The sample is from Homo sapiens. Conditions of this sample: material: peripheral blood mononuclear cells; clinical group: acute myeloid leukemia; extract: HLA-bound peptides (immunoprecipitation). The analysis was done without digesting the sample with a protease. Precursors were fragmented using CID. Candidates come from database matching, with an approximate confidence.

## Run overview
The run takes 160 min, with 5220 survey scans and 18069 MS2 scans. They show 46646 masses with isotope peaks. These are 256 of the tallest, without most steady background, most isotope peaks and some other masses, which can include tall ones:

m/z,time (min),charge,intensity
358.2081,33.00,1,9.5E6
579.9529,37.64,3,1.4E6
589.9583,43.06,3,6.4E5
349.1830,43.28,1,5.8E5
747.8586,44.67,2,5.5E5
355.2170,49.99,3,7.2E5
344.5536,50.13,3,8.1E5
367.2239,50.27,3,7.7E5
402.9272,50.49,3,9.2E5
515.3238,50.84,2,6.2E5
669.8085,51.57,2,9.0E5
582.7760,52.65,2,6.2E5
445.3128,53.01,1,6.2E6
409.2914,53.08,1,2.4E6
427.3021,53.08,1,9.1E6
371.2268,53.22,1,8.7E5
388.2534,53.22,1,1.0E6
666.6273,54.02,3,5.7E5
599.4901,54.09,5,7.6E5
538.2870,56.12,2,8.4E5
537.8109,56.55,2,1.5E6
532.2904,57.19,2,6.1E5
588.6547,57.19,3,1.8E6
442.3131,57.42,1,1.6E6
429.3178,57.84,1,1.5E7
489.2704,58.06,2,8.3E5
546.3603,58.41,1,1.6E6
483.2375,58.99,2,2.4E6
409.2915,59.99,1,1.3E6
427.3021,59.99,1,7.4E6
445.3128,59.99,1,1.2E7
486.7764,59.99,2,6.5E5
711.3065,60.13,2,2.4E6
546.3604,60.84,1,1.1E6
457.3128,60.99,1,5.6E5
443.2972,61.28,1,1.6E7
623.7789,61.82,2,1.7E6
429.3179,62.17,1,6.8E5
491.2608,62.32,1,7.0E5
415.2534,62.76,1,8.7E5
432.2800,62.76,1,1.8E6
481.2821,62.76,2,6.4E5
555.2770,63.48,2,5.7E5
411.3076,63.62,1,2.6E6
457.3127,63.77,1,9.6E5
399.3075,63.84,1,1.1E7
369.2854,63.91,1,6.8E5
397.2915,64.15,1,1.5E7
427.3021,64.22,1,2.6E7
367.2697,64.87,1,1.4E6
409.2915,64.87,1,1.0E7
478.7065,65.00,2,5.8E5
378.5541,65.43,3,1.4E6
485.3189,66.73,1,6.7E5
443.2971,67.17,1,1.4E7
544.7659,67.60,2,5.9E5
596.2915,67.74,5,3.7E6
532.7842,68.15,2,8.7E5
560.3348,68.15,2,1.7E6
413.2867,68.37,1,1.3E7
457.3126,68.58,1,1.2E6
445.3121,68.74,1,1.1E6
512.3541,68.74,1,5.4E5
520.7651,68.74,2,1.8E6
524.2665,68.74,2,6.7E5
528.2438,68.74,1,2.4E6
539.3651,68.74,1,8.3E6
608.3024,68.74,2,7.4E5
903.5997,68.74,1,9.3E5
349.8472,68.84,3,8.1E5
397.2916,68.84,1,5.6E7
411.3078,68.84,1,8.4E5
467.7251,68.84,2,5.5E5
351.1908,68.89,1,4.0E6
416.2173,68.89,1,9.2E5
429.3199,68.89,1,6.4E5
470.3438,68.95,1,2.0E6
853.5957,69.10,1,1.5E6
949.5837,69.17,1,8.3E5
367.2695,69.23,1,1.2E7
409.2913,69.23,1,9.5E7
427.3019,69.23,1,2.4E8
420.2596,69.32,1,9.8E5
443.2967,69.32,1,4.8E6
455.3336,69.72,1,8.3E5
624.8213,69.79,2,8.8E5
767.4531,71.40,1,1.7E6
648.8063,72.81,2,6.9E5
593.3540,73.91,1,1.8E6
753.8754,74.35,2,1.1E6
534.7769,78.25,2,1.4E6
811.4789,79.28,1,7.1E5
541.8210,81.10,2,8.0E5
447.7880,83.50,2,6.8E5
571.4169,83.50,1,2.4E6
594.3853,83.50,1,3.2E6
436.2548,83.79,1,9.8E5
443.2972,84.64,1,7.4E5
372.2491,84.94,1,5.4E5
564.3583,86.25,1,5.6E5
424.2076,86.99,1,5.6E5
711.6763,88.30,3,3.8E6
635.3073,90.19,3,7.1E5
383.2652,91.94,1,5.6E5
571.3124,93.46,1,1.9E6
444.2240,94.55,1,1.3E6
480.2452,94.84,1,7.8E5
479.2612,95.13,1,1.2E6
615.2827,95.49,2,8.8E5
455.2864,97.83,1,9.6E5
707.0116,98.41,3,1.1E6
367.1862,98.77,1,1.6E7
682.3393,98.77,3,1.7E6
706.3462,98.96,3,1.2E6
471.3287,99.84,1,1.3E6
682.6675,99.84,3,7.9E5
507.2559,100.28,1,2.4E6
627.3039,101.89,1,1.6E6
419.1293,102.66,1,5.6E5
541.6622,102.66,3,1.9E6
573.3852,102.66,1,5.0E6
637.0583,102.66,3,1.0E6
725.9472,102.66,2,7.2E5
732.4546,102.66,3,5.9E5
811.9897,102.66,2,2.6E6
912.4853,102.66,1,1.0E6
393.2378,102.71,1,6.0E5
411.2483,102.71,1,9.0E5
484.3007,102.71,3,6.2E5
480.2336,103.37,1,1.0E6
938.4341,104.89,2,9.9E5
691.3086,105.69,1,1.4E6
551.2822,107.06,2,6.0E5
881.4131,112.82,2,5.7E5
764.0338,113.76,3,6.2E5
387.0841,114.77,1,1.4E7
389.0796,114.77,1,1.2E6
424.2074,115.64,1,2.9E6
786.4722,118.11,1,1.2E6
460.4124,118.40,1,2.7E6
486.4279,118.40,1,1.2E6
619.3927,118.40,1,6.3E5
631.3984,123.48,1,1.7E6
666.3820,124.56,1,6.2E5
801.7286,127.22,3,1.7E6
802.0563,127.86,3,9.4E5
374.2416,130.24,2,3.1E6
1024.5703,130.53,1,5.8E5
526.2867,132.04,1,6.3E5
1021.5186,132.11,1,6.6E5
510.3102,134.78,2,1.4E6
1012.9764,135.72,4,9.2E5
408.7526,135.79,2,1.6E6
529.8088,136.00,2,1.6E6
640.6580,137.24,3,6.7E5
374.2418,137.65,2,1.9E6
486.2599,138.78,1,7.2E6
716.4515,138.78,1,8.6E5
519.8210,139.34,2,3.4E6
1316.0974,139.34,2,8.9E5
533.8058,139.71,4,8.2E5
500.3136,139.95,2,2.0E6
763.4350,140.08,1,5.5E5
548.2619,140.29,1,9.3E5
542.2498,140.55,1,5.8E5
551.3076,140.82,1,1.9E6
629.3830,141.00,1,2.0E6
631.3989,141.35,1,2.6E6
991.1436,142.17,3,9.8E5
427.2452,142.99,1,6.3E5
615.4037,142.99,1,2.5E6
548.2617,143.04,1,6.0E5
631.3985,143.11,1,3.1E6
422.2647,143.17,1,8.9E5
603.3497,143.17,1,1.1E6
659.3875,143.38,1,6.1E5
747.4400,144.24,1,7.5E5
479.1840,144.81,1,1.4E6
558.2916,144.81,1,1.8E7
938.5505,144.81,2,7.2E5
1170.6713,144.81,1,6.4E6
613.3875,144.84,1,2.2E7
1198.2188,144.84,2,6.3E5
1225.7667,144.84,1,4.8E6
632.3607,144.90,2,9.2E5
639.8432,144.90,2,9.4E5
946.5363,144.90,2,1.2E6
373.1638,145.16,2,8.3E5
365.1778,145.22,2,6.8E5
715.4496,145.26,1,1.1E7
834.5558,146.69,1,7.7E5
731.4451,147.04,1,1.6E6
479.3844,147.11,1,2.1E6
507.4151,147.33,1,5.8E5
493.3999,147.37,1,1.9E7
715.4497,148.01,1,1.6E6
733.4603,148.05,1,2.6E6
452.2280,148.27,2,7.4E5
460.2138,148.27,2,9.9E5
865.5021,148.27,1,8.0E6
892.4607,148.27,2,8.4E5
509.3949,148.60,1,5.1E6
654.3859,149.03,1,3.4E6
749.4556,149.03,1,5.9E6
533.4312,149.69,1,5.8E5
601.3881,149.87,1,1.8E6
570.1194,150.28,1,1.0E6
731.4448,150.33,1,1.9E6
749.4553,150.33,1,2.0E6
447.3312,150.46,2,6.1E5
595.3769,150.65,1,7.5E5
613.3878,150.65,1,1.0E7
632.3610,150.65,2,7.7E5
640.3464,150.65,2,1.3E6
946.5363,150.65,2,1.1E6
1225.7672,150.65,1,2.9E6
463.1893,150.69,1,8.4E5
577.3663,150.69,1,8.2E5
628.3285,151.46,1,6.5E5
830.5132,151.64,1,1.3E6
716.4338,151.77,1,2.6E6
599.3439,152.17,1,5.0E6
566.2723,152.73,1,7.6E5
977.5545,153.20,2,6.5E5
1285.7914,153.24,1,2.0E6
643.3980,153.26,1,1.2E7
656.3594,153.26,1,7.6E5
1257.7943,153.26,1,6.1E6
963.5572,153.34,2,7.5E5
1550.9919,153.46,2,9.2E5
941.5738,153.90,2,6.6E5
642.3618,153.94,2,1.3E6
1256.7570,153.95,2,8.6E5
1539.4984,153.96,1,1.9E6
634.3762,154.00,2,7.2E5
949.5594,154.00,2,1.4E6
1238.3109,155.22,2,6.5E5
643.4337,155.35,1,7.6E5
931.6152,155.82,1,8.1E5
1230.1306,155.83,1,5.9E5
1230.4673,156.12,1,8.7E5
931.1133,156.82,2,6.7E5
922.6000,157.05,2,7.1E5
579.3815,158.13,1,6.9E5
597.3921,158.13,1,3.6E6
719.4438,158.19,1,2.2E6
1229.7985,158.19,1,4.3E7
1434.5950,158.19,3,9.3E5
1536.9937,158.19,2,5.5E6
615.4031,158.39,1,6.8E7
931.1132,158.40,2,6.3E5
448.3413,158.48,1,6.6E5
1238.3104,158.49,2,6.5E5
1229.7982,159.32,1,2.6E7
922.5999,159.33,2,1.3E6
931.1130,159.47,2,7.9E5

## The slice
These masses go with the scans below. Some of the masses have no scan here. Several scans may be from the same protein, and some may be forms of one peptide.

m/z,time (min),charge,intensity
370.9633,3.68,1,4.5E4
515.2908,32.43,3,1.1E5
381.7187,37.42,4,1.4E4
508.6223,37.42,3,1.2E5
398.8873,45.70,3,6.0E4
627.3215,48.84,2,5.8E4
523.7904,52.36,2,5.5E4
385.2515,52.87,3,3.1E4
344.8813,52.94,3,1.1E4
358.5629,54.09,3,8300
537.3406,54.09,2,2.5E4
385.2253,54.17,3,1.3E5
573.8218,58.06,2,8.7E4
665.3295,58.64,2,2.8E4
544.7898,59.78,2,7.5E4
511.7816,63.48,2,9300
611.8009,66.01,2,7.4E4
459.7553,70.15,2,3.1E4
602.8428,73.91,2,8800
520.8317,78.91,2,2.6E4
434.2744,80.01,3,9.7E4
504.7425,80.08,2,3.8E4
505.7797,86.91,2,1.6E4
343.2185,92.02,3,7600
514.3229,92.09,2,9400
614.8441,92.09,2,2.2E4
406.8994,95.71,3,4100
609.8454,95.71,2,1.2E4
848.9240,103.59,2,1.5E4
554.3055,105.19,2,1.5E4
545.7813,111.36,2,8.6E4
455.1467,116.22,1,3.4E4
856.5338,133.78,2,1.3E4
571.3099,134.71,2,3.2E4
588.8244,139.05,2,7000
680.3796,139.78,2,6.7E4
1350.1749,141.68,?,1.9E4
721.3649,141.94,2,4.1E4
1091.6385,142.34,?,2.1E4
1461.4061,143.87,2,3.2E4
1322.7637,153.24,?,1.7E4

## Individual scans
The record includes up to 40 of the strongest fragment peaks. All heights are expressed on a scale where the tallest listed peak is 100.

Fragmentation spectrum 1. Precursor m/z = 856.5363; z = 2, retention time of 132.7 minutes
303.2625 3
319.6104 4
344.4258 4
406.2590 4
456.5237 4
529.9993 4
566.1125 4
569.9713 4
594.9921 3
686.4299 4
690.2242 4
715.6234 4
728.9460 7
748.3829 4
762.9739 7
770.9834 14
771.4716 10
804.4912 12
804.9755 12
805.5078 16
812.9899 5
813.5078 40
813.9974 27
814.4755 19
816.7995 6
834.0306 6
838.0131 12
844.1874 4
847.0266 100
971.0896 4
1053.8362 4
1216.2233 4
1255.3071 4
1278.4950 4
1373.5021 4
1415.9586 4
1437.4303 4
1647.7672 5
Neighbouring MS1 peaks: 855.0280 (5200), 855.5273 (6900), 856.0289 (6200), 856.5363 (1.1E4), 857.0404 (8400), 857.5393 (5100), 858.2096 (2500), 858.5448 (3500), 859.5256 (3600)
Putative peptide: unknown

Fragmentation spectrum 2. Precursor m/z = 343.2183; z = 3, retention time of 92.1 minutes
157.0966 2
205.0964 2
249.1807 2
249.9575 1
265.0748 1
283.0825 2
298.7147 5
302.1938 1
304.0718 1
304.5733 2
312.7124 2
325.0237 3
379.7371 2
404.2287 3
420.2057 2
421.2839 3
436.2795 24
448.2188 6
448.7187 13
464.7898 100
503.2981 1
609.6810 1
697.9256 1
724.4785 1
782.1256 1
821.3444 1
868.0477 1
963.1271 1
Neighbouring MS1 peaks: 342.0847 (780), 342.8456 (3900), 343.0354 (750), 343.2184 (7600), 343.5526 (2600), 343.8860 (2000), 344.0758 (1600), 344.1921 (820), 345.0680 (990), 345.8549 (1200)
Putative peptide: VGLRVVAKW - 0.99
Source protein: TP53-binding protein 1 (TP53BP1, Q12888)
Assigned peaks: 464.79 is y8²⁺, 436.28 is y7²⁺, 404.23 is y3, 157.10 is b2, 379.74 is y6²⁺, 312.71 is b6²⁺, 205.10 is y1, 503.30 is y4

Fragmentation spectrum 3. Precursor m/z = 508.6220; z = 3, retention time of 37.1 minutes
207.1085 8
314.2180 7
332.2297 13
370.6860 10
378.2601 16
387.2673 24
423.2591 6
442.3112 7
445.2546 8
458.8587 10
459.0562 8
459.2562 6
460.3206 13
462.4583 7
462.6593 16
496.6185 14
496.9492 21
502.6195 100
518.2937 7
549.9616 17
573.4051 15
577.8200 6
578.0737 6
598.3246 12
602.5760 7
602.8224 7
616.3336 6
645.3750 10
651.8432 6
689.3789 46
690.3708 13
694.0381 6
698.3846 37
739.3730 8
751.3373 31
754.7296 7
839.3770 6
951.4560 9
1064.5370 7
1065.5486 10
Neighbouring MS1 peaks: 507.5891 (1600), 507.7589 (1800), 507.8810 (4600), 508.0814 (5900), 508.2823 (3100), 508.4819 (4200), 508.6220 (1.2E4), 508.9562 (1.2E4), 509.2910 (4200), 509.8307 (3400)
Putative peptide: SFTRGSDSLIKGKK - 0.90
Source protein: Prohibitin-2 (PHB2, Q99623)
Assigned peaks: 502.62 is precursor-H2O³⁺, 689.38 is b13²⁺, 751.34 is b7, 387.27 is y7²⁺, 378.26 is y7-H2O²⁺, 573.41 is y5, 332.23 is y3, 460.32 is y4, 645.38 is y12²⁺, 951.46 is b9, 314.22 is y3-H2O, 1064.54 is b10, 442.31 is y4-H2O, 616.33 is b12-H2O²⁺

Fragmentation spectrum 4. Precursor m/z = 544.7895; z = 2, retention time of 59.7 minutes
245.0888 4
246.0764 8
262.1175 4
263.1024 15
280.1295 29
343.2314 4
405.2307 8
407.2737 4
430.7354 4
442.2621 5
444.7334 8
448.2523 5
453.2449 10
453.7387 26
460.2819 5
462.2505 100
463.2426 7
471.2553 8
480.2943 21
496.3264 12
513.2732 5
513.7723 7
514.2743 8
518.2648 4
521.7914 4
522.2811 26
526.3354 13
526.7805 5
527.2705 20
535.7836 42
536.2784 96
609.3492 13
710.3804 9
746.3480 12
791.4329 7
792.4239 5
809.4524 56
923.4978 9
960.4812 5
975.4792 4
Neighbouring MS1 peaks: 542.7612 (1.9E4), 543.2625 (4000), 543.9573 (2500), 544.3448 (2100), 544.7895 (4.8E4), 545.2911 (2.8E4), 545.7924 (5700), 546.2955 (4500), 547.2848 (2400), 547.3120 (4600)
Putative peptide: KTLHETVNF - 0.99
Source protein: Zinc finger MYM-type protein 2 (ZMYM2, Q9UBW7)
Assigned peaks: 462.25 is b8²⁺, 536.28 is precursor-NH3²⁺, 809.45 is b7, 535.78 is precursor-H2O²⁺, 280.13 is y2, 453.74 is b8-NH3²⁺, 480.29 is b4, 263.10 is y2-NH3, 746.35 is y6, 453.24 is b8-H2O²⁺, 710.38 is b6, 923.50 is b8, 405.23 is b7²⁺, 792.42 is b7-NH3, 960.48 is y8, 262.12 is y2-H2O, 343.23 is b3

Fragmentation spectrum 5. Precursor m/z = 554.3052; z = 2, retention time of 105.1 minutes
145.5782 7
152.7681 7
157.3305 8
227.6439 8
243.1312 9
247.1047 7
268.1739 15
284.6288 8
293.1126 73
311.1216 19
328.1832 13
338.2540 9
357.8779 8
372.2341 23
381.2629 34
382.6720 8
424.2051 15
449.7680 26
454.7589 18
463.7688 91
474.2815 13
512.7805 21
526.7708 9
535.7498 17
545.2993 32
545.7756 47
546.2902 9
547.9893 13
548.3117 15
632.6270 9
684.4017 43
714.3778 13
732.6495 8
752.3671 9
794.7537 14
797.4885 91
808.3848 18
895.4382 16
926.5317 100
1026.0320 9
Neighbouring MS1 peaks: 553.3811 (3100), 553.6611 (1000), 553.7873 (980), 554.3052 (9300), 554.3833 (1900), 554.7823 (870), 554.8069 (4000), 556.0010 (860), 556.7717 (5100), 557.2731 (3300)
Putative peptide: VLDRSLLEY - 0.99
Source protein: E3 ubiquitin-protein ligase RNF125 (RNF125, Q96EQ8)
Assigned peaks: 926.53 is b8, 797.49 is b7, 463.77 is b8²⁺, 293.11 is y2-H2O, 684.40 is b6, 545.30 is precursor-H2O²⁺, 311.12 is y2, 454.76 is b8-H2O²⁺, 895.44 is y7, 424.21 is y3, 328.18 is b3, 243.13 is int. LE

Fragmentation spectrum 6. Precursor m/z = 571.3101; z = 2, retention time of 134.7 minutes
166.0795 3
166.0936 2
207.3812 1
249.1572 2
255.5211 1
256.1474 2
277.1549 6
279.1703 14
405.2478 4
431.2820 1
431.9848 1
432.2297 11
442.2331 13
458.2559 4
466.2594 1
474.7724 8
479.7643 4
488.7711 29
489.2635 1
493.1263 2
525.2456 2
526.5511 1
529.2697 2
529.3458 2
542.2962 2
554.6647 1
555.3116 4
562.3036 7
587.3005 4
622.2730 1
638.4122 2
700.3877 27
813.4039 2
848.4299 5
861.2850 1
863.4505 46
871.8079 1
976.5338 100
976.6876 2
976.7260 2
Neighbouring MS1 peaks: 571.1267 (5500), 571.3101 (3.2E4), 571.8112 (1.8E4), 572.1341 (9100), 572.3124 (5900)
Putative peptide: KSLEEIYLF - 0.99
Source protein: Small ribosomal subunit protein uS5 (RPS2, P15880)
Assigned peaks: 976.53 is b8, 863.45 is b7, 488.77 is b8²⁺, 700.39 is b6, 279.17 is y2, 442.23 is y3, 432.23 is b7²⁺, 562.30 is precursor-H2O²⁺, 277.15 is int. IY, 587.30 is b5, 458.26 is b4, 555.31 is y4, 479.76 is b8-H2O²⁺, 813.40 is y6, 249.16 is int. IY-CO

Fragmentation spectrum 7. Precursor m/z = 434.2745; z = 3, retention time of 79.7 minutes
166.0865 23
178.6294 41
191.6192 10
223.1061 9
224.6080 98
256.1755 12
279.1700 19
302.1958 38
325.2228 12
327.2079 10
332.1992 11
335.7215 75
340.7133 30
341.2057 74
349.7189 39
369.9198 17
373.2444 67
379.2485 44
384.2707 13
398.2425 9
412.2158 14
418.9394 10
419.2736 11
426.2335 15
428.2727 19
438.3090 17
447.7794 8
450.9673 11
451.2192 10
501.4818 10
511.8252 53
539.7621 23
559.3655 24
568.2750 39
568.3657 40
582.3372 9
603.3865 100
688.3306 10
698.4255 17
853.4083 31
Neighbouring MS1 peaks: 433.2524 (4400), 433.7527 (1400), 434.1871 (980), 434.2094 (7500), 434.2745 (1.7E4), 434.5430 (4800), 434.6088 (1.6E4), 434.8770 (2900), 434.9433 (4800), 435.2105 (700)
Putative peptide: RVKTNVPVKLF - 0.99
Source protein: RNA-binding protein Raly (RALY, Q9UKM9)
Assigned peaks: 603.39 is y5, 341.21 is b6-NH3²⁺, 511.83 is b9²⁺, 568.37 is b10²⁺, 349.72 is b6²⁺, 302.20 is y5²⁺, 340.71 is b6-H2O²⁺, 559.37 is b10-H2O²⁺, 166.09 is y1, 279.17 is y2, 428.27 is precursor-H2O³⁺, 438.31 is int. PVKL, 698.43 is b6, 412.22 is int. TNVP, 384.27 is b3, 325.22 is int. PVK, 256.18 is b2, 582.34 is b5-NH3, 398.24 is b7²⁺, 447.78 is b8²⁺

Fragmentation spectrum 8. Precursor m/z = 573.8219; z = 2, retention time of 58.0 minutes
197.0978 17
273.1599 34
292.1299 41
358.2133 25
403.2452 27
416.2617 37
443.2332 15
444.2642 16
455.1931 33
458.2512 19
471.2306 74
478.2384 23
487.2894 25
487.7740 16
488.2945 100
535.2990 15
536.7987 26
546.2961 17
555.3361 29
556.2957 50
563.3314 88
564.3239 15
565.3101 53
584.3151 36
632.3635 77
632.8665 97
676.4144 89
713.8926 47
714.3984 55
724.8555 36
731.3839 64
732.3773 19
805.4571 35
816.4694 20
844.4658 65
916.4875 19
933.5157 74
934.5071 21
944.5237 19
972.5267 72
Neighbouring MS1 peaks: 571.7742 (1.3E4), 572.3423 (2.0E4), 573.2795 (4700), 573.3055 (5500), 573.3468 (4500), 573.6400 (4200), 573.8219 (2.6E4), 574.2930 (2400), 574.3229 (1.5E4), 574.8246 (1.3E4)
Putative peptide: GRQEIFLQR - 0.99
Source protein: Membrane progestin receptor beta (PAQR8, Q8TEZ7)
Assigned peaks: 676.41 is y5, 563.33 is y4, 933.52 is y7, 471.23 is b4, 972.53 is b8, 844.47 is b7, 731.38 is b6, 565.31 is precursor-NH3²⁺, 416.26 is y3, 584.32 is b5, 805.46 is y6, 536.80 is y8-NH3²⁺, 816.47 is a7, 916.49 is y7-NH3, 458.25 is y7-H2O²⁺, 443.23 is a4

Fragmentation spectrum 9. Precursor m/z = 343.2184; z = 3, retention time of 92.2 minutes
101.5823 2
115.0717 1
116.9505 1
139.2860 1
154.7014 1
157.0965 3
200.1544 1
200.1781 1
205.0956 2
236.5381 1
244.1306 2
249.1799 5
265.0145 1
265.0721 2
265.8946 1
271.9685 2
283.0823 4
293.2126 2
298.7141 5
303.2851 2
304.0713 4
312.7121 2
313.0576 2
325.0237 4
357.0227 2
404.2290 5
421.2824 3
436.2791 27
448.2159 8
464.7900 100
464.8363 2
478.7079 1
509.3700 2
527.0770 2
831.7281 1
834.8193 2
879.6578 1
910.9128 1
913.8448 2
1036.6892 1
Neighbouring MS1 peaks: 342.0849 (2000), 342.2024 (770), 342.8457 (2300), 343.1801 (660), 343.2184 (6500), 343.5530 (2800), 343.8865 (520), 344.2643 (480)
The same precursor as scan 2 and at about the same time. Shared peaks include that scan's b2, b6²⁺, y1, y3, y7²⁺ and y8²⁺.
Putative peptide: VGLRVVAKW - 0.98
Source protein: TP53-binding protein 1 (TP53BP1, Q12888)
Assigned peaks: 464.79 is y8²⁺, 436.28 is y7²⁺, 404.23 is y3, 157.10 is b2, 205.10 is y1, 312.71 is b6²⁺

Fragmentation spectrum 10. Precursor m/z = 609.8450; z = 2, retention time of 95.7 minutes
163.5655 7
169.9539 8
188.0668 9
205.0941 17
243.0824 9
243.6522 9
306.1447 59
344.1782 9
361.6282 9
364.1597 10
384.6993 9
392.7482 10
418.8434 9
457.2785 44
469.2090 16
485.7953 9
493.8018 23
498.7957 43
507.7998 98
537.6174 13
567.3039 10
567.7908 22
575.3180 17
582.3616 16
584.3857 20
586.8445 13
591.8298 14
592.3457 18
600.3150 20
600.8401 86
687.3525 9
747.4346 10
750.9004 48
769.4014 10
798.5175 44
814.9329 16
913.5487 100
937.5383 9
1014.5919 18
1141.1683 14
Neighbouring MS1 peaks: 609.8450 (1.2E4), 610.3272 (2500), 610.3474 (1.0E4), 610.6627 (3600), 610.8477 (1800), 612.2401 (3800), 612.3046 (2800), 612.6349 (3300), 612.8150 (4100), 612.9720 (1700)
Putative peptide: KVRSLTLDTW - 0.90
Source protein: Arf-GAP with coiled-coil, ANK repeat and PH domain-containing protein 2 (ACAP2, Q15057)
Assigned peaks: 913.55 is b8, 507.80 is b9²⁺, 600.84 is precursor-H2O²⁺, 306.14 is y2, 798.52 is b7, 457.28 is b8²⁺, 498.80 is b9-H2O²⁺, 584.39 is b5, 1014.59 is b9, 205.09 is y1

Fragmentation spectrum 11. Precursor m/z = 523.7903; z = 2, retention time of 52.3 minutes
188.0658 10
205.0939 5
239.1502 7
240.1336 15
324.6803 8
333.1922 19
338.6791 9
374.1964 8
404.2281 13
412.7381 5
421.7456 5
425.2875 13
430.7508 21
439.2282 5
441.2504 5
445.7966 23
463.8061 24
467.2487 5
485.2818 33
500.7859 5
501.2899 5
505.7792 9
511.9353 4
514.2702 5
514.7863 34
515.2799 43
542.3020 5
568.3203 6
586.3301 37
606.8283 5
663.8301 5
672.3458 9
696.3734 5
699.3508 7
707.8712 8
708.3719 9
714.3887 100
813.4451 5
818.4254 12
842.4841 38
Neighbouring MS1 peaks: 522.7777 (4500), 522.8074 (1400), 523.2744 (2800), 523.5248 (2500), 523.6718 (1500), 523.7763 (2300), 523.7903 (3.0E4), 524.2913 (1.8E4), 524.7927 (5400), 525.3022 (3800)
Putative peptide: RASGLTQKW - 0.99
Source protein: Neurobeachin-like protein 2 (NBEAL2, Q6ZNJ1)
Assigned peaks: 714.39 is b7, 515.28 is precursor-NH3²⁺, 842.48 is b8, 586.33 is b6, 514.79 is precursor-H2O²⁺, 485.28 is b5, 333.19 is y2, 568.32 is b6-H2O, 421.75 is b8²⁺, 412.74 is b8-H2O²⁺, 205.09 is y1, 696.37 is b7-H2O

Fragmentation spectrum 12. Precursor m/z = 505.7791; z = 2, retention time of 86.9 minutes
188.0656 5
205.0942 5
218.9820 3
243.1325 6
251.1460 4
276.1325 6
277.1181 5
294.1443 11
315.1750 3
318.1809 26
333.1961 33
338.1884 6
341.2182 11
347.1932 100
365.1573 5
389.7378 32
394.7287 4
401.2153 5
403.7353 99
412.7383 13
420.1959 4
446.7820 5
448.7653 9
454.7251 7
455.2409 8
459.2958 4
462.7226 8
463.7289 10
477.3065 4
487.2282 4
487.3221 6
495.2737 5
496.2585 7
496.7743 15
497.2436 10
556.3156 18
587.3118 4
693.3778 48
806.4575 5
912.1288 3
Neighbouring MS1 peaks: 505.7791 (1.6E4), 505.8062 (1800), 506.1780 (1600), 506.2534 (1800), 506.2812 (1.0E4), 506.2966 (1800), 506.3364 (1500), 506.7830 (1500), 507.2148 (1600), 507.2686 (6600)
Putative peptide: SARAGIHLW - 0.98
Source protein: Melanoma-associated antigen F1 (MAGEF1, Q9HAY2)
Assigned peaks: 347.19 is b7²⁺, 403.74 is b8²⁺, 693.38 is b7, 318.18 is y2, 556.32 is b6, 496.77 is precursor-H2O²⁺, 455.24 is y3, 338.19 is b7-H2O²⁺, 205.09 is y1, 806.46 is b8, 394.73 is b8-H2O²⁺, 315.18 is b3

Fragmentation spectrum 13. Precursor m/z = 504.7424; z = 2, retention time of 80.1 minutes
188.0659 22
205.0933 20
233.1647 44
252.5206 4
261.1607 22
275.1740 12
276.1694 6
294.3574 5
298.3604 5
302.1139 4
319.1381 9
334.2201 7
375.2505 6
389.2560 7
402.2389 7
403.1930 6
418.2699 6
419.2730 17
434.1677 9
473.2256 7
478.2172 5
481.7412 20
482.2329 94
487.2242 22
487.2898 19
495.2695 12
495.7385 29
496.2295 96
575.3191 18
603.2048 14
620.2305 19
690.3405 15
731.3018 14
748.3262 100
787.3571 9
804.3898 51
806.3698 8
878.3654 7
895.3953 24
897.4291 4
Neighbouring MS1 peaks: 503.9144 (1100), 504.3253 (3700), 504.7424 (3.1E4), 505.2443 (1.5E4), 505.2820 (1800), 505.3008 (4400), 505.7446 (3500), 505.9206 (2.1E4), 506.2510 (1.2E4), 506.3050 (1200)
Putative peptide: IFKGEDNW - 0.99
Source protein: Ankyrin repeat domain-containing protein 13A (ANKRD13A, Q8IZ07)
Assigned peaks: 748.33 is y6, 496.23 is precursor-NH3²⁺, 804.39 is b7, 233.16 is a2, 495.74 is precursor-H2O²⁺, 895.40 is y7, 261.16 is b2, 620.23 is y5, 575.32 is b5, 690.34 is b6, 731.30 is y6-NH3, 603.20 is y5-NH3, 319.14 is y2, 787.36 is b7-NH3, 434.17 is y3, 878.37 is y7-NH3, 389.26 is b3, 276.17 is int. FK, 302.11 is y2-NH3

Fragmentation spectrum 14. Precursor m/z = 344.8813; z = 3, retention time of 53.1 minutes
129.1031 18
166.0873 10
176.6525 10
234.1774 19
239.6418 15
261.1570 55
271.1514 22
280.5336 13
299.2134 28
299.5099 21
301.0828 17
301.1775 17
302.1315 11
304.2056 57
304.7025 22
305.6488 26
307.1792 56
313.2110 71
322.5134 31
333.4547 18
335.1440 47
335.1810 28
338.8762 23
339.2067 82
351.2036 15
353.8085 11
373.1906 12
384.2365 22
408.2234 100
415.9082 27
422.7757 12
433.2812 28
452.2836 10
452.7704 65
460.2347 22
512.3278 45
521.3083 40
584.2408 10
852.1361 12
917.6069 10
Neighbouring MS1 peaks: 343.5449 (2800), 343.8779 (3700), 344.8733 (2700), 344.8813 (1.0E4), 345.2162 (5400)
Putative peptide: NRLKLGFGK - 0.99
Source protein: Msx2-interacting protein (SPEN, Q96T58)
Assigned peaks: 408.22 is y4, 339.21 is precursor-NH3³⁺, 313.21 is b5²⁺, 304.21 is b5-H2O²⁺, 261.16 is y5²⁺, 512.33 is b4, 521.31 is y5, 338.88 is precursor-H2O³⁺, 384.24 is b3, 271.15 is b2, 304.70 is b5-NH3²⁺, 129.10 is y1-H2O, 351.20 is y3

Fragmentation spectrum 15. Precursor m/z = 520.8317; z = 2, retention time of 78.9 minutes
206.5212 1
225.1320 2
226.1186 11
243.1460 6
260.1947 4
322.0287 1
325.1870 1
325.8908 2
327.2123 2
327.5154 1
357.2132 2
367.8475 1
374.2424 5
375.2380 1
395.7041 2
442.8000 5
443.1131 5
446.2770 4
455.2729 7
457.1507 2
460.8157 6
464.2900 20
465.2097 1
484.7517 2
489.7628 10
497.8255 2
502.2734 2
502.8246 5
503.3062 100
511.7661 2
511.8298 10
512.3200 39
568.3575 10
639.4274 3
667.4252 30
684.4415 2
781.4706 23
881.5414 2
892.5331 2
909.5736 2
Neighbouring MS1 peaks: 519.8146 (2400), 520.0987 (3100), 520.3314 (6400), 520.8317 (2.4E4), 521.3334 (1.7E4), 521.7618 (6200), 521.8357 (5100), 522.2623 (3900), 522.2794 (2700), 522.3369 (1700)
Putative peptide: GRLQLVNKL - 0.99
Source protein: Centriolin (CNTRL, Q7Z7A1)
Assigned peaks: 512.32 is precursor-NH3²⁺, 667.43 is b6, 781.47 is b7, 568.36 is b5, 511.83 is precursor-H2O²⁺, 455.27 is b4, 243.15 is int. NK, 374.24 is y3, 260.19 is y2, 446.28 is b8-H2O²⁺, 639.43 is a6, 357.21 is y3-NH3, 892.53 is b8-NH3, 909.57 is b8, 327.21 is b3

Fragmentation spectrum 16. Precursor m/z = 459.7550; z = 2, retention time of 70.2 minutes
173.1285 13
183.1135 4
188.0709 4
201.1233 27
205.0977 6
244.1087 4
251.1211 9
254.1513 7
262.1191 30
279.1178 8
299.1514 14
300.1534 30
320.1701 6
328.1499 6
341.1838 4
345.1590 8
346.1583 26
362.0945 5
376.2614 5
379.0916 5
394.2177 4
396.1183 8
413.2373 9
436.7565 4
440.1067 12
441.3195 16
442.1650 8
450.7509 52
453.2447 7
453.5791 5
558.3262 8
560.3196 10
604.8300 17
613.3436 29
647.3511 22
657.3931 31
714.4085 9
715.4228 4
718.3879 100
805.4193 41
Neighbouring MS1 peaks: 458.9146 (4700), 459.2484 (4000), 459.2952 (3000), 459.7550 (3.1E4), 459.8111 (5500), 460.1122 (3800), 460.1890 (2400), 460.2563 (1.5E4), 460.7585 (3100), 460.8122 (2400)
Putative peptide: ISASKAVGW - 0.99
Source protein: Huntingtin-interacting protein 1 (HIP1, O00291) (or a close relative)
Assigned peaks: 718.39 is y7, 450.75 is precursor-H2O²⁺, 805.42 is y8, 657.39 is b7, 262.12 is y2, 201.12 is b2, 647.35 is y6, 173.13 is a2, 560.32 is y5, 714.41 is b8, 558.33 is b6, 254.15 is b3-H2O, 205.10 is y1, 183.11 is b2-H2O, 341.18 is b4-H2O, 244.11 is y2-H2O

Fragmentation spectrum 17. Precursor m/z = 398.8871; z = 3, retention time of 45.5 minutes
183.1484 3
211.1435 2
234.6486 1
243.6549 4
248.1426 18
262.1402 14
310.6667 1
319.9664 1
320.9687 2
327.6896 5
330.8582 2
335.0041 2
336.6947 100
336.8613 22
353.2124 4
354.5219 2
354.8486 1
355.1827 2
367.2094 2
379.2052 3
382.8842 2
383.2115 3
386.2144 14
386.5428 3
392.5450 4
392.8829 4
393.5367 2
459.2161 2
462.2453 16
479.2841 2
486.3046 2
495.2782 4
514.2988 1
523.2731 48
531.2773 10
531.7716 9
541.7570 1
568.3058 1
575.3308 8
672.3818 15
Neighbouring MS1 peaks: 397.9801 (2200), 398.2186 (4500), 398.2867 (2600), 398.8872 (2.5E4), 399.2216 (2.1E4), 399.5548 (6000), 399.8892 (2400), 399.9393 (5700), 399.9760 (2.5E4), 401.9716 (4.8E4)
Putative peptide: RTAGHPLTRW - 0.90
Source protein: Tyrosine-protein phosphatase non-receptor type 7 (PTPN7, P35236)
Assigned peaks: 336.69 is y5²⁺, 523.27 is b5, 462.25 is y3, 672.38 is y5, 262.14 is b5²⁺, 386.21 is b4, 575.33 is y4, 327.69 is y5-H2O²⁺, 392.88 is precursor-H2O³⁺, 495.28 is a5, 183.15 is int. PL-CO, 211.14 is int. PL, 367.21 is b7²⁺, 310.67 is b6²⁺

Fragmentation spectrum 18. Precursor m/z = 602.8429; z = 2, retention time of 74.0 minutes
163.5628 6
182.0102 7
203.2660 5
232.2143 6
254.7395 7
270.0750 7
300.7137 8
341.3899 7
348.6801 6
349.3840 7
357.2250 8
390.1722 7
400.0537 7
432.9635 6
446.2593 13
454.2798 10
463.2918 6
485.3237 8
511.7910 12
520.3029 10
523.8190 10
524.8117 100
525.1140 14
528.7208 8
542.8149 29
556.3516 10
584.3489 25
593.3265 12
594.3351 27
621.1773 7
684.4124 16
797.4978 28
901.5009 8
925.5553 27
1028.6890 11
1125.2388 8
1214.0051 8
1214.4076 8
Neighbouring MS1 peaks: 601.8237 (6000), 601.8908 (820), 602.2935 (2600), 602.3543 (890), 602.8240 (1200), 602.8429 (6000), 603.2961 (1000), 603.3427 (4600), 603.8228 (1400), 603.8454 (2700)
Putative peptide: RSIKAQLQNF - 0.99
Source protein: Arf-GAP with coiled-coil, ANK repeat and PH domain-containing protein 2 (ACAP2, Q15057)
Assigned peaks: 797.50 is b7, 594.34 is precursor-NH3²⁺, 925.56 is b8, 684.41 is b6, 511.79 is b9-NH3²⁺, 520.30 is b9²⁺, 556.35 is b5, 454.28 is b8-H2O²⁺, 485.32 is b4, 357.23 is b3

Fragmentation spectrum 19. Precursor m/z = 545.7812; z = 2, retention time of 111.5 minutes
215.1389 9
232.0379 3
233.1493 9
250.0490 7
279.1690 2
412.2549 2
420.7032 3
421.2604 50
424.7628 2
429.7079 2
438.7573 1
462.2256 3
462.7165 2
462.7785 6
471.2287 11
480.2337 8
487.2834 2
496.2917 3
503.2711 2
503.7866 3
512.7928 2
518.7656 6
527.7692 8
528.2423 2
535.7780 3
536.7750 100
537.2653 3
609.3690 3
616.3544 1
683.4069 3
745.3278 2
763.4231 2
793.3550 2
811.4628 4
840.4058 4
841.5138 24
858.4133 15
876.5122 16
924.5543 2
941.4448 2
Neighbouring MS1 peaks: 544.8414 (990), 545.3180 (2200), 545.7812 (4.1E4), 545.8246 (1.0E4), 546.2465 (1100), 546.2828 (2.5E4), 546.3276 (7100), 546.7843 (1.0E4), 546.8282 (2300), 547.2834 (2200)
Putative peptide: MDDNRLLTL - 0.50; else M[Oxidation]KSGHTSLTI - 0.10
The evidence is split between these peptides.
Source protein: Dynein axonemal heavy chain 10 (DNAH10, Q8IVF4), if the peptide is right
Assigned peaks (first sequence): 536.78 is precursor-H2O²⁺, 858.41 is b7, 471.23 is b8-H2O²⁺, 233.15 is y2, 215.14 is y2-H2O, 480.23 is b8²⁺, 840.41 is b7-H2O, 537.27 is precursor-NH3²⁺, 420.70 is b7-H2O²⁺, 429.71 is b7²⁺, 745.33 is b6, 941.44 is b8-H2O

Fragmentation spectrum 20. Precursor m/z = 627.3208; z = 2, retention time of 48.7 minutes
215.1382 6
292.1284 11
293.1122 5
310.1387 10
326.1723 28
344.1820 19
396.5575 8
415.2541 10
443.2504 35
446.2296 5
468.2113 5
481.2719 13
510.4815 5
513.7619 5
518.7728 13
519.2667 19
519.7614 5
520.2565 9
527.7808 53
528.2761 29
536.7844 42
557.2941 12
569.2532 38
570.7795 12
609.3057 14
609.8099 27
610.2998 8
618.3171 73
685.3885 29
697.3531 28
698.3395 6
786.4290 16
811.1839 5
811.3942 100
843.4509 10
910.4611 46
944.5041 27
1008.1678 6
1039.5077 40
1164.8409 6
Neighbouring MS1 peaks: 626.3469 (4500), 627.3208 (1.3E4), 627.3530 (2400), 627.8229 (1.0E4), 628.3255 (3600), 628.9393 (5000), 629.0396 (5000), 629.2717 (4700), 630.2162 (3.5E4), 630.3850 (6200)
Putative peptide: LTEVNKTGTQY - 0.99
Source protein: Serpin B6 (SERPINB6, P35237)
Assigned peaks: 811.39 is y7, 618.32 is precursor-H2O²⁺, 527.78 is b10-H2O²⁺, 910.46 is y8, 536.78 is b10²⁺, 1039.51 is y9, 569.25 is y5, 443.25 is b4, 685.39 is b6, 528.28 is b10-NH3²⁺, 697.35 is y6, 326.17 is b3-H2O, 944.50 is b9, 344.18 is b3, 786.43 is b7, 570.78 is y10²⁺, 557.29 is b5, 292.13 is y2-H2O, 310.14 is y2, 415.25 is a4, 843.45 is b8, 520.26 is y9²⁺, 215.14 is b2, 468.21 is y4, 293.11 is y2-NH3

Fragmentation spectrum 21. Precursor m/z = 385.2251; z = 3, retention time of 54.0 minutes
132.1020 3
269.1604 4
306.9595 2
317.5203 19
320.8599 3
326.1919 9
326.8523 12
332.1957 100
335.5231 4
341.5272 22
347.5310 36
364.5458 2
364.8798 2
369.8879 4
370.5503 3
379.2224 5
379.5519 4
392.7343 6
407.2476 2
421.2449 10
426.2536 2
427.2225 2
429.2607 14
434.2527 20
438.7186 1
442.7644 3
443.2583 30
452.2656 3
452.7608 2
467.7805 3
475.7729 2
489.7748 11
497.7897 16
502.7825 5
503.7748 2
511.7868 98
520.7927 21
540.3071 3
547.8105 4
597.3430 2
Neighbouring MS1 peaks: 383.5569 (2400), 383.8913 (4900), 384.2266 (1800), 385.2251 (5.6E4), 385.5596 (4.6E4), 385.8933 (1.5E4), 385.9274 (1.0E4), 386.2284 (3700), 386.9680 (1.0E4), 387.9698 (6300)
Putative peptide: RRMLVQTHL - 0.99
Source protein: Septin-1 (SEPTIN1, Q8WYJ6)
Assigned peaks: 511.79 is b8²⁺, 443.26 is b7²⁺, 434.25 is b7-H2O²⁺, 392.73 is b6²⁺, 379.22 is precursor-H2O³⁺, 502.78 is b8-H2O²⁺, 379.55 is precursor-NH3³⁺, 269.16 is y2, 132.10 is y1, 540.31 is b4-NH3, 427.22 is b3-NH3

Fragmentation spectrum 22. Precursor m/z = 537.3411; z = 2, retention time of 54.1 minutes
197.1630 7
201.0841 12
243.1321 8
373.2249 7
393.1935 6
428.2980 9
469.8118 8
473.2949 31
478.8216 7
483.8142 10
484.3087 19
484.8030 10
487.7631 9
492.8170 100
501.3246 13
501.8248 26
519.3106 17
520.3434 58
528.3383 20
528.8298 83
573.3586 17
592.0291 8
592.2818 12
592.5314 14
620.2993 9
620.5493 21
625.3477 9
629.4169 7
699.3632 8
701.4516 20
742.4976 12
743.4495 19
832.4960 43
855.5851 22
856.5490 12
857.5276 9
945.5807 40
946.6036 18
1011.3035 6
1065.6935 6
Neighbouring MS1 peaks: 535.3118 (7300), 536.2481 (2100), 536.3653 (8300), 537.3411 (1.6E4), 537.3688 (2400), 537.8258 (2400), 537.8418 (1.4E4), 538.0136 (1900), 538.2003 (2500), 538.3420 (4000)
Putative peptide: KLMKKLLEA - 0.99
Source protein: Alpha-soluble NSF attachment protein (NAPA, P54920)
Assigned peaks: 492.82 is b8²⁺, 528.83 is precursor-NH3²⁺, 832.50 is y7, 945.58 is y8, 473.29 is y8²⁺, 855.59 is b7, 701.45 is y6, 528.34 is precursor-H2O²⁺, 484.31 is b8-NH3²⁺, 573.36 is y5, 501.32 is b4, 201.08 is y2-H2O, 742.50 is b6, 483.81 is b8-H2O²⁺, 428.30 is b7²⁺, 243.13 is int. LE, 629.42 is b5, 373.22 is b3

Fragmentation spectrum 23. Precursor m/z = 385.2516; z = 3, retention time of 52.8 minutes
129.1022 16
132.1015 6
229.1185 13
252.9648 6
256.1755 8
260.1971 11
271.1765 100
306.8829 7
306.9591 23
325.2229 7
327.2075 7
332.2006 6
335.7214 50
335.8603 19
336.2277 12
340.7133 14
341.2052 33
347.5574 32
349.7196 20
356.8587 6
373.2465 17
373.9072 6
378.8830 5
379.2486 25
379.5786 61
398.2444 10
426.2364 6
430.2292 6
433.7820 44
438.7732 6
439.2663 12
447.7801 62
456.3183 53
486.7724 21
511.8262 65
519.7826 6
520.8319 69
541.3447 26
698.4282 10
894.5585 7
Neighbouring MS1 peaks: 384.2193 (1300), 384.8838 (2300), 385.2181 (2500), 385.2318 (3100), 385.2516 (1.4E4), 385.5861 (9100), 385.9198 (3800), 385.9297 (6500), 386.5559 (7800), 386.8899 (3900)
Relative to scan 7, this peptide measures about 147.07 Da lighter. Shared peaks include scan 7's b2, b6, b6²⁺, b7²⁺, b8²⁺ and b9²⁺. Moved by the same mass: that scan's y2 to 132.10 (y1 here), y5 to 456.32 (y4 here).
Putative peptide: RVKTNVPVKL - 0.99
Source protein: RNA-binding protein Raly (RALY, Q9UKM9)
Assigned peaks: 511.83 is b9²⁺, 447.78 is b8²⁺, 379.58 is precursor-NH3³⁺, 456.32 is y4, 341.21 is b6-NH3²⁺, 379.25 is precursor-H2O³⁺, 349.72 is b6²⁺, 340.71 is b6-H2O²⁺, 439.27 is b8-NH3²⁺, 260.20 is y2, 398.24 is b7²⁺, 698.43 is b6, 256.18 is b2, 325.22 is int. PVK, 894.56 is b8, 132.10 is y1, 438.77 is b8-H2O²⁺

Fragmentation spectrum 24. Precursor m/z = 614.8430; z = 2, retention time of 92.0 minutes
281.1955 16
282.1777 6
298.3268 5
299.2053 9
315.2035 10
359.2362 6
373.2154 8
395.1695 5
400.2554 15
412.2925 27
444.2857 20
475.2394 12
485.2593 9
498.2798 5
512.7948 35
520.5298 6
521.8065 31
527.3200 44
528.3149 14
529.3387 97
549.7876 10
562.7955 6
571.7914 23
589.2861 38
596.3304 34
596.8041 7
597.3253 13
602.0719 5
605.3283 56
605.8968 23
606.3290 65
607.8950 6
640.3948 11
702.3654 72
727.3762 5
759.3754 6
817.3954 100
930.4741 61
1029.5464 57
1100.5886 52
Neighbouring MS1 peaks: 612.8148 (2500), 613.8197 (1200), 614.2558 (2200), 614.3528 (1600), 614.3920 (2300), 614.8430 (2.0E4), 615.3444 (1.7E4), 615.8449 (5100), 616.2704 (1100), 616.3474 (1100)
Putative peptide: KAVIDLNNRW - 0.99
Source protein: Splicing factor U2AF 35 kDa subunit (U2AF1, Q01081)
Assigned peaks: 817.40 is y6, 702.37 is y5, 606.33 is precursor-NH3²⁺, 930.47 is y7, 1029.55 is y8, 1100.59 is y9, 527.32 is b5, 589.29 is y4, 512.79 is b9²⁺, 412.29 is b4, 281.20 is b3-H2O, 475.24 is y3, 640.39 is b6, 299.21 is b3, 282.18 is b3-NH3, 498.28 is int. LNNR

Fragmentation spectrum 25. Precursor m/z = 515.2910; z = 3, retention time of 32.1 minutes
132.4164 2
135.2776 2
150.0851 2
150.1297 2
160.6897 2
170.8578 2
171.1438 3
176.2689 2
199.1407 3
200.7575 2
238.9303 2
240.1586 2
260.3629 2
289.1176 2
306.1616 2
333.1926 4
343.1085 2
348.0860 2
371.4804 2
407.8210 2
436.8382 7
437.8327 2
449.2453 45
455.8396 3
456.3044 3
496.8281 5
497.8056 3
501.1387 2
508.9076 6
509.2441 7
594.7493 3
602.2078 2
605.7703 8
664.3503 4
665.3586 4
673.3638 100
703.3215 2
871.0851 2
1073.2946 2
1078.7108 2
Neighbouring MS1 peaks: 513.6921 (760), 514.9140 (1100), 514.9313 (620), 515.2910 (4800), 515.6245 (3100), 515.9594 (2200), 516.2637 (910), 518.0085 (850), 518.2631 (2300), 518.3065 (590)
Putative peptide: no confident match

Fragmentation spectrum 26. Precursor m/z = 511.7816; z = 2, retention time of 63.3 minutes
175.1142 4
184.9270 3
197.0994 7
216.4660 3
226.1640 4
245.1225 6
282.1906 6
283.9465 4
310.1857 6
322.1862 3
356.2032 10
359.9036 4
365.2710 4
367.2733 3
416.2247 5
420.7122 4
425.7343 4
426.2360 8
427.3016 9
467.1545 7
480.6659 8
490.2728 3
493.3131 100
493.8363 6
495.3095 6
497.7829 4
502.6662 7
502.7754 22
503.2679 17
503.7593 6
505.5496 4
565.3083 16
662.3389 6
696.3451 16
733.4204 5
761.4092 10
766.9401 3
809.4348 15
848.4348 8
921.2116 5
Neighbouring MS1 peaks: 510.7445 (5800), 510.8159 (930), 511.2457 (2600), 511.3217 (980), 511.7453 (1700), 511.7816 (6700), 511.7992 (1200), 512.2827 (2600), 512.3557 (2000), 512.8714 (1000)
Putative peptide: GRIMGFVSR - 0.99
Source protein: Signal transducer and activator of transcription 2 (STAT2, P52630)
Assigned peaks: 502.78 is precursor-H2O²⁺, 503.27 is precursor-NH3²⁺, 565.31 is y5, 696.35 is y6, 809.43 is y7, 761.41 is b7, 848.43 is b8, 197.10 is b2-NH3, 310.19 is b3-NH3, 662.34 is b6, 245.12 is y2-NH3, 490.27 is y4-H2O

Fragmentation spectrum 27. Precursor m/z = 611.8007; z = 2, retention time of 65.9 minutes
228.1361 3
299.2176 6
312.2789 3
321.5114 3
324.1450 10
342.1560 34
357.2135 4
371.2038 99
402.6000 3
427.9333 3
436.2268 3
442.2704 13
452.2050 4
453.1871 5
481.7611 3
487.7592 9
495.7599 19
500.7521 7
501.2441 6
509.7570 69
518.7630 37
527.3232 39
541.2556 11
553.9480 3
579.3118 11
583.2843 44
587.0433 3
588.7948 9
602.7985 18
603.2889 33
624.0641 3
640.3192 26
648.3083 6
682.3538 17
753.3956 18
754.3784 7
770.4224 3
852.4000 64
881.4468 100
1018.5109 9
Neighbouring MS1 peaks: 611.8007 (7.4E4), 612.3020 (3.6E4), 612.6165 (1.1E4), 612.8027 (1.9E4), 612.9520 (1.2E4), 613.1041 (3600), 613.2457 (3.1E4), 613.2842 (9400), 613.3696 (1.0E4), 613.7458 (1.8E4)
Putative peptide: RVDPDVAQHW - 0.99
Source protein: NF-kappa-B inhibitor-interacting Ras-like protein 2 (NKIRAS2, Q9NYR9)
Assigned peaks: 881.45 is b8, 371.20 is b3, 509.76 is b9²⁺, 852.40 is y7, 583.28 is b5, 342.16 is y2, 603.29 is precursor-NH3²⁺, 640.32 is y5, 753.40 is b7, 602.80 is precursor-H2O²⁺, 682.35 is b6, 541.26 is y4, 324.15 is y2-H2O, 1018.51 is b9, 500.75 is b9-H2O²⁺, 648.31 is int. PDVAQH, 501.24 is b9-NH3²⁺, 453.19 is y3-NH3, 452.21 is y3-H2O, 436.23 is int. VAQH

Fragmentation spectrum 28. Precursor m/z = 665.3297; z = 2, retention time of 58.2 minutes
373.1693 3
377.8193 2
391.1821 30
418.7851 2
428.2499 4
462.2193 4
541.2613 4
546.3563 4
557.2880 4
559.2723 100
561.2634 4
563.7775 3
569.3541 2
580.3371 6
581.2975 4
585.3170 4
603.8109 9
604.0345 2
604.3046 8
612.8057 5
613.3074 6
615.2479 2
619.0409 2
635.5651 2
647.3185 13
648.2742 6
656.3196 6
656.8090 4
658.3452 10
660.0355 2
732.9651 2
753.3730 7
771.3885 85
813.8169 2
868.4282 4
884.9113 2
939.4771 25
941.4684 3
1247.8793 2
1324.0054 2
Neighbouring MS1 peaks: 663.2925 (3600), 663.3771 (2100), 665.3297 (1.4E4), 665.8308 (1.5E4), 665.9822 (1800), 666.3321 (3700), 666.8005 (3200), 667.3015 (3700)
Putative peptide: ADKIEDVPAPSTS - 0.99
Source protein: Nuclear autoantigenic sperm protein (NASP, P49321)
Assigned peaks: 559.27 is y6, 771.39 is b7, 391.18 is y4, 939.48 is b9, 658.35 is y7, 753.37 is b7-H2O, 656.32 is precursor-H2O²⁺, 613.31 is b12²⁺ iso1, 612.81 is b12²⁺, 541.26 is y6-H2O, 557.29 is b5, 428.25 is b4, 462.22 is y5, 373.17 is y4-H2O

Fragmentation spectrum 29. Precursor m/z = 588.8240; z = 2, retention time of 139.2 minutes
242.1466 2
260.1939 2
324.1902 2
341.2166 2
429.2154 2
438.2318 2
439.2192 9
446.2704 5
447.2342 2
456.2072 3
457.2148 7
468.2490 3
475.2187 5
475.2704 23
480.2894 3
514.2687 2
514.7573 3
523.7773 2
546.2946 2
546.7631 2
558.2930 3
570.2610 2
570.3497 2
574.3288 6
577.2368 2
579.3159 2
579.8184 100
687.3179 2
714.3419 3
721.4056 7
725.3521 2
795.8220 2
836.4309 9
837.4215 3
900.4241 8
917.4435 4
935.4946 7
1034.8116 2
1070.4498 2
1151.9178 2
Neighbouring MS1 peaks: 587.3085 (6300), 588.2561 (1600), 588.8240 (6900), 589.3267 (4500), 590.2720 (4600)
Putative peptide: QLVDFQWKL - 0.99
Source protein: COMM domain-containing protein 6 (COMMD6, Q7Z4G1)
Assigned peaks: 579.82 is precursor-H2O²⁺, 836.43 is y6, 439.22 is b4-NH3, 900.42 is b7-NH3, 721.41 is y5, 935.49 is y7, 574.33 is y4, 446.27 is y3, 917.44 is b7, 468.25 is y7²⁺, 714.34 is b6-NH3, 514.76 is b8-NH3²⁺, 260.19 is y2, 514.27 is b8-H2O²⁺, 242.15 is b2, 324.19 is b3-NH3, 438.23 is b4-H2O, 341.22 is b3, 577.24 is int. DFQW

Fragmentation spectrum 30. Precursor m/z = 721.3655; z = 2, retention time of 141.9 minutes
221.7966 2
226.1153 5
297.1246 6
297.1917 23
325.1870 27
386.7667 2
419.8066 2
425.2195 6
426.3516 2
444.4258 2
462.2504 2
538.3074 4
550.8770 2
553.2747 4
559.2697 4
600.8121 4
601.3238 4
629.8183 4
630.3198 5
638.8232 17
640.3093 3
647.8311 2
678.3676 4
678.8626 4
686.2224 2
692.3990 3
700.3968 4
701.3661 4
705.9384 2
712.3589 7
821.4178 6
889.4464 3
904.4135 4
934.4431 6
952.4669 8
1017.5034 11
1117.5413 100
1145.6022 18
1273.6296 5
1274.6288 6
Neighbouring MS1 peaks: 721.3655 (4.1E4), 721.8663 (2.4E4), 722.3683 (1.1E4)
Putative peptide: PAGVPMSTYLKMF - 0.99
Source protein: Ubiquinol-cytochrome c reductase complex assembly factor 6 (UQCC6, Q69YU5)
Assigned peaks: 1117.54 is y9, 325.19 is b4, 297.19 is a4, 1145.60 is b11, 638.82 is b12²⁺, 1017.50 is b10, 712.36 is precursor-H2O²⁺, 425.22 is y3, 297.12 is y2, 1274.63 is y11 iso1, 226.12 is b3, 630.32 is b12-NH3²⁺, 1273.63 is y11, 629.82 is b12-H2O²⁺, 701.37 is y5, 538.31 is y4, 559.27 is y9²⁺, 553.27 is b6, 904.41 is b9, 640.31 is b7, 889.45 is y7

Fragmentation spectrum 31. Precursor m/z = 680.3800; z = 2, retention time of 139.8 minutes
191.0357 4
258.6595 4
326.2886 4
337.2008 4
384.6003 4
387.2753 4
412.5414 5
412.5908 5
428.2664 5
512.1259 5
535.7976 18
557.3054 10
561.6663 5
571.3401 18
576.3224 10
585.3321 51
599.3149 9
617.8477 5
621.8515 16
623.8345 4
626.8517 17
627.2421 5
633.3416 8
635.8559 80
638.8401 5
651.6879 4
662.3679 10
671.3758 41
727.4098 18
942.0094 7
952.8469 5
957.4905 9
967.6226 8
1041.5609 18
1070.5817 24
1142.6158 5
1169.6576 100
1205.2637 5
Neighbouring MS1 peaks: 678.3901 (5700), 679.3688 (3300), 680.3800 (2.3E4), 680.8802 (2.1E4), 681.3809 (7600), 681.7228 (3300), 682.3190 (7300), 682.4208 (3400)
Putative peptide: KLWEGLTELVTA - 0.99
Source protein: RAS guanyl-releasing protein 2 (RASGRP2, Q7LDG7)
Assigned peaks: 1169.66 is b10, 635.86 is b11²⁺, 585.33 is b10²⁺, 671.38 is precursor-H2O²⁺, 1070.58 is b9, 535.80 is b9²⁺, 727.41 is b6, 626.85 is b11-H2O²⁺, 576.32 is b10-H2O²⁺, 557.31 is b4, 957.49 is b8, 633.34 is y6, 428.27 is b3

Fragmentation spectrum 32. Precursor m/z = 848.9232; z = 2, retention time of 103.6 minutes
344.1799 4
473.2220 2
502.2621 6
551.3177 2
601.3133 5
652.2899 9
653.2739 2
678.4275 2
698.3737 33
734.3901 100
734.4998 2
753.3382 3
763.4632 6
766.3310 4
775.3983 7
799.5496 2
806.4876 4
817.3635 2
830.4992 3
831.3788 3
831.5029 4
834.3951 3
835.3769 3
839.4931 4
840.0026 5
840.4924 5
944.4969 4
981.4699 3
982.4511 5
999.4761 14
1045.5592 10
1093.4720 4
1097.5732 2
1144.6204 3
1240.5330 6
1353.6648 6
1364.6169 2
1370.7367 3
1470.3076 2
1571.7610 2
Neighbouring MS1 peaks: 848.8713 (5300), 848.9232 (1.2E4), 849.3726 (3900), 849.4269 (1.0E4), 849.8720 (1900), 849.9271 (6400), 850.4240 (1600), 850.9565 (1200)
Putative peptide: NDPPEVTVFPKEPVE - 0.99
Source protein: HLA class II histocompatibility antigen, DP alpha 1 chain (HLA-DPA1, P20036)
Assigned peaks: 734.39 is y13²⁺, 698.37 is y6, 999.48 is b9, 1045.56 is y9, 652.29 is b6, 775.40 is b14²⁺, 1353.66 is b12, 502.26 is int. FPKE, 982.45 is b9-NH3, 601.31 is y5, 944.50 is y8, 344.18 is y3, 834.40 is b8-H2O, 753.34 is b7, 835.38 is b8-NH3, 1144.62 is y10, 1370.74 is y12, 981.47 is b9-H2O, 551.32 is int. PKEPV, 473.22 is y4

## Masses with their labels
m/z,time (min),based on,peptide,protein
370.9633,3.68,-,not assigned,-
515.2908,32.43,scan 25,not assigned,-
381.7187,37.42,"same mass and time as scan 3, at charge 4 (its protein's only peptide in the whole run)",SFTRGSDSLIKGKK,PHB2 (rests on one peptide)
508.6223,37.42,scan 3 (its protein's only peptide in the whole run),SFTRGSDSLIKGKK,PHB2 (rests on one peptide)
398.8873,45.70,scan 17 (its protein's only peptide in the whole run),RTAGHPLTRW,PTPN7 (rests on one peptide)
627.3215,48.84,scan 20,LTEVNKTGTQY,SERPINB6
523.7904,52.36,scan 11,RASGLTQKW,NBEAL2
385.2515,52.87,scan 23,RVKTNVPVKL,RALY
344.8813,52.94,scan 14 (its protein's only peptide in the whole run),NRLKLGFGK,SPEN (rests on one peptide)
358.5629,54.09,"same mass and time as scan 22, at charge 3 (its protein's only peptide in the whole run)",KLMKKLLEA,NAPA (rests on one peptide)
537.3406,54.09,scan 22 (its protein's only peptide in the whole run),KLMKKLLEA,NAPA (rests on one peptide)
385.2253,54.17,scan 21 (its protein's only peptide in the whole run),RRMLVQTHL,SEPTIN1 (rests on one peptide)
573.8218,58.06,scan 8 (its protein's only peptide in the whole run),GRQEIFLQR,PAQR8 (rests on one peptide)
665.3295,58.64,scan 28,ADKIEDVPAPSTS,NASP
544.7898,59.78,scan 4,KTLHETVNF,ZMYM2
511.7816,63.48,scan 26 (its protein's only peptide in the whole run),GRIMGFVSR,STAT2 (rests on one peptide)
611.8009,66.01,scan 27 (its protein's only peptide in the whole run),RVDPDVAQHW,NKIRAS2 (rests on one peptide)
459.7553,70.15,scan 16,ISASKAVGW,HIP1 (or a close relative)
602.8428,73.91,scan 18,RSIKAQLQNF,ACAP2
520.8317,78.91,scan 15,GRLQLVNKL,CNTRL
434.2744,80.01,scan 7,RVKTNVPVKLF,RALY
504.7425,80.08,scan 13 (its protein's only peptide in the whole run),IFKGEDNW,ANKRD13A (rests on one peptide)
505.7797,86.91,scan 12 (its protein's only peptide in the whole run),SARAGIHLW,MAGEF1 (rests on one peptide)
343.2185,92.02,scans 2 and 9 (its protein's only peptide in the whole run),VGLRVVAKW,TP53BP1 (rests on one peptide)
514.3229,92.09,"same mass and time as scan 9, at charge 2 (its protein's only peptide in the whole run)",VGLRVVAKW,TP53BP1 (rests on one peptide)
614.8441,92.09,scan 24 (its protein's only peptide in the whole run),KAVIDLNNRW,U2AF1 (rests on one peptide)
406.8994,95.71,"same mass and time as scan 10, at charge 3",KVRSLTLDTW,ACAP2
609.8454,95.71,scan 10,KVRSLTLDTW,ACAP2
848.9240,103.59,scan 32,NDPPEVTVFPKEPVE,HLA-DPA1
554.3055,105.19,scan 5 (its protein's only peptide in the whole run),VLDRSLLEY,RNF125 (rests on one peptide)
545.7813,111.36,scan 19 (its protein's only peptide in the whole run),MDDNRLLTL (only a guess),"DNAH10, if the peptide is right (rests on one peptide)"
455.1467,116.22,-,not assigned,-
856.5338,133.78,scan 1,not assigned,-
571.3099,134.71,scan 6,KSLEEIYLF,RPS2
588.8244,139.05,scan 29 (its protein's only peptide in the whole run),QLVDFQWKL,COMMD6 (rests on one peptide)
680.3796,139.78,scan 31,KLWEGLTELVTA,RASGRP2
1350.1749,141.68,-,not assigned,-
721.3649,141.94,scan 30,PAGVPMSTYLKMF,UQCC6
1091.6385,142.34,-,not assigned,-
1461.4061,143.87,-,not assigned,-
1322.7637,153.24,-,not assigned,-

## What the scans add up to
- Scans 7 and 23: 2 peptides of RNA-binding protein Raly (RALY, Q9UKM9). These scans cover residues 157-167 of its 306 residues.
- Scans 10 and 18: 2 peptides of Arf-GAP with coiled-coil, ANK repeat and PH domain-containing protein 2 (ACAP2, Q15057). These scans cover residues 103-112 and 450-459 of its 778 residues.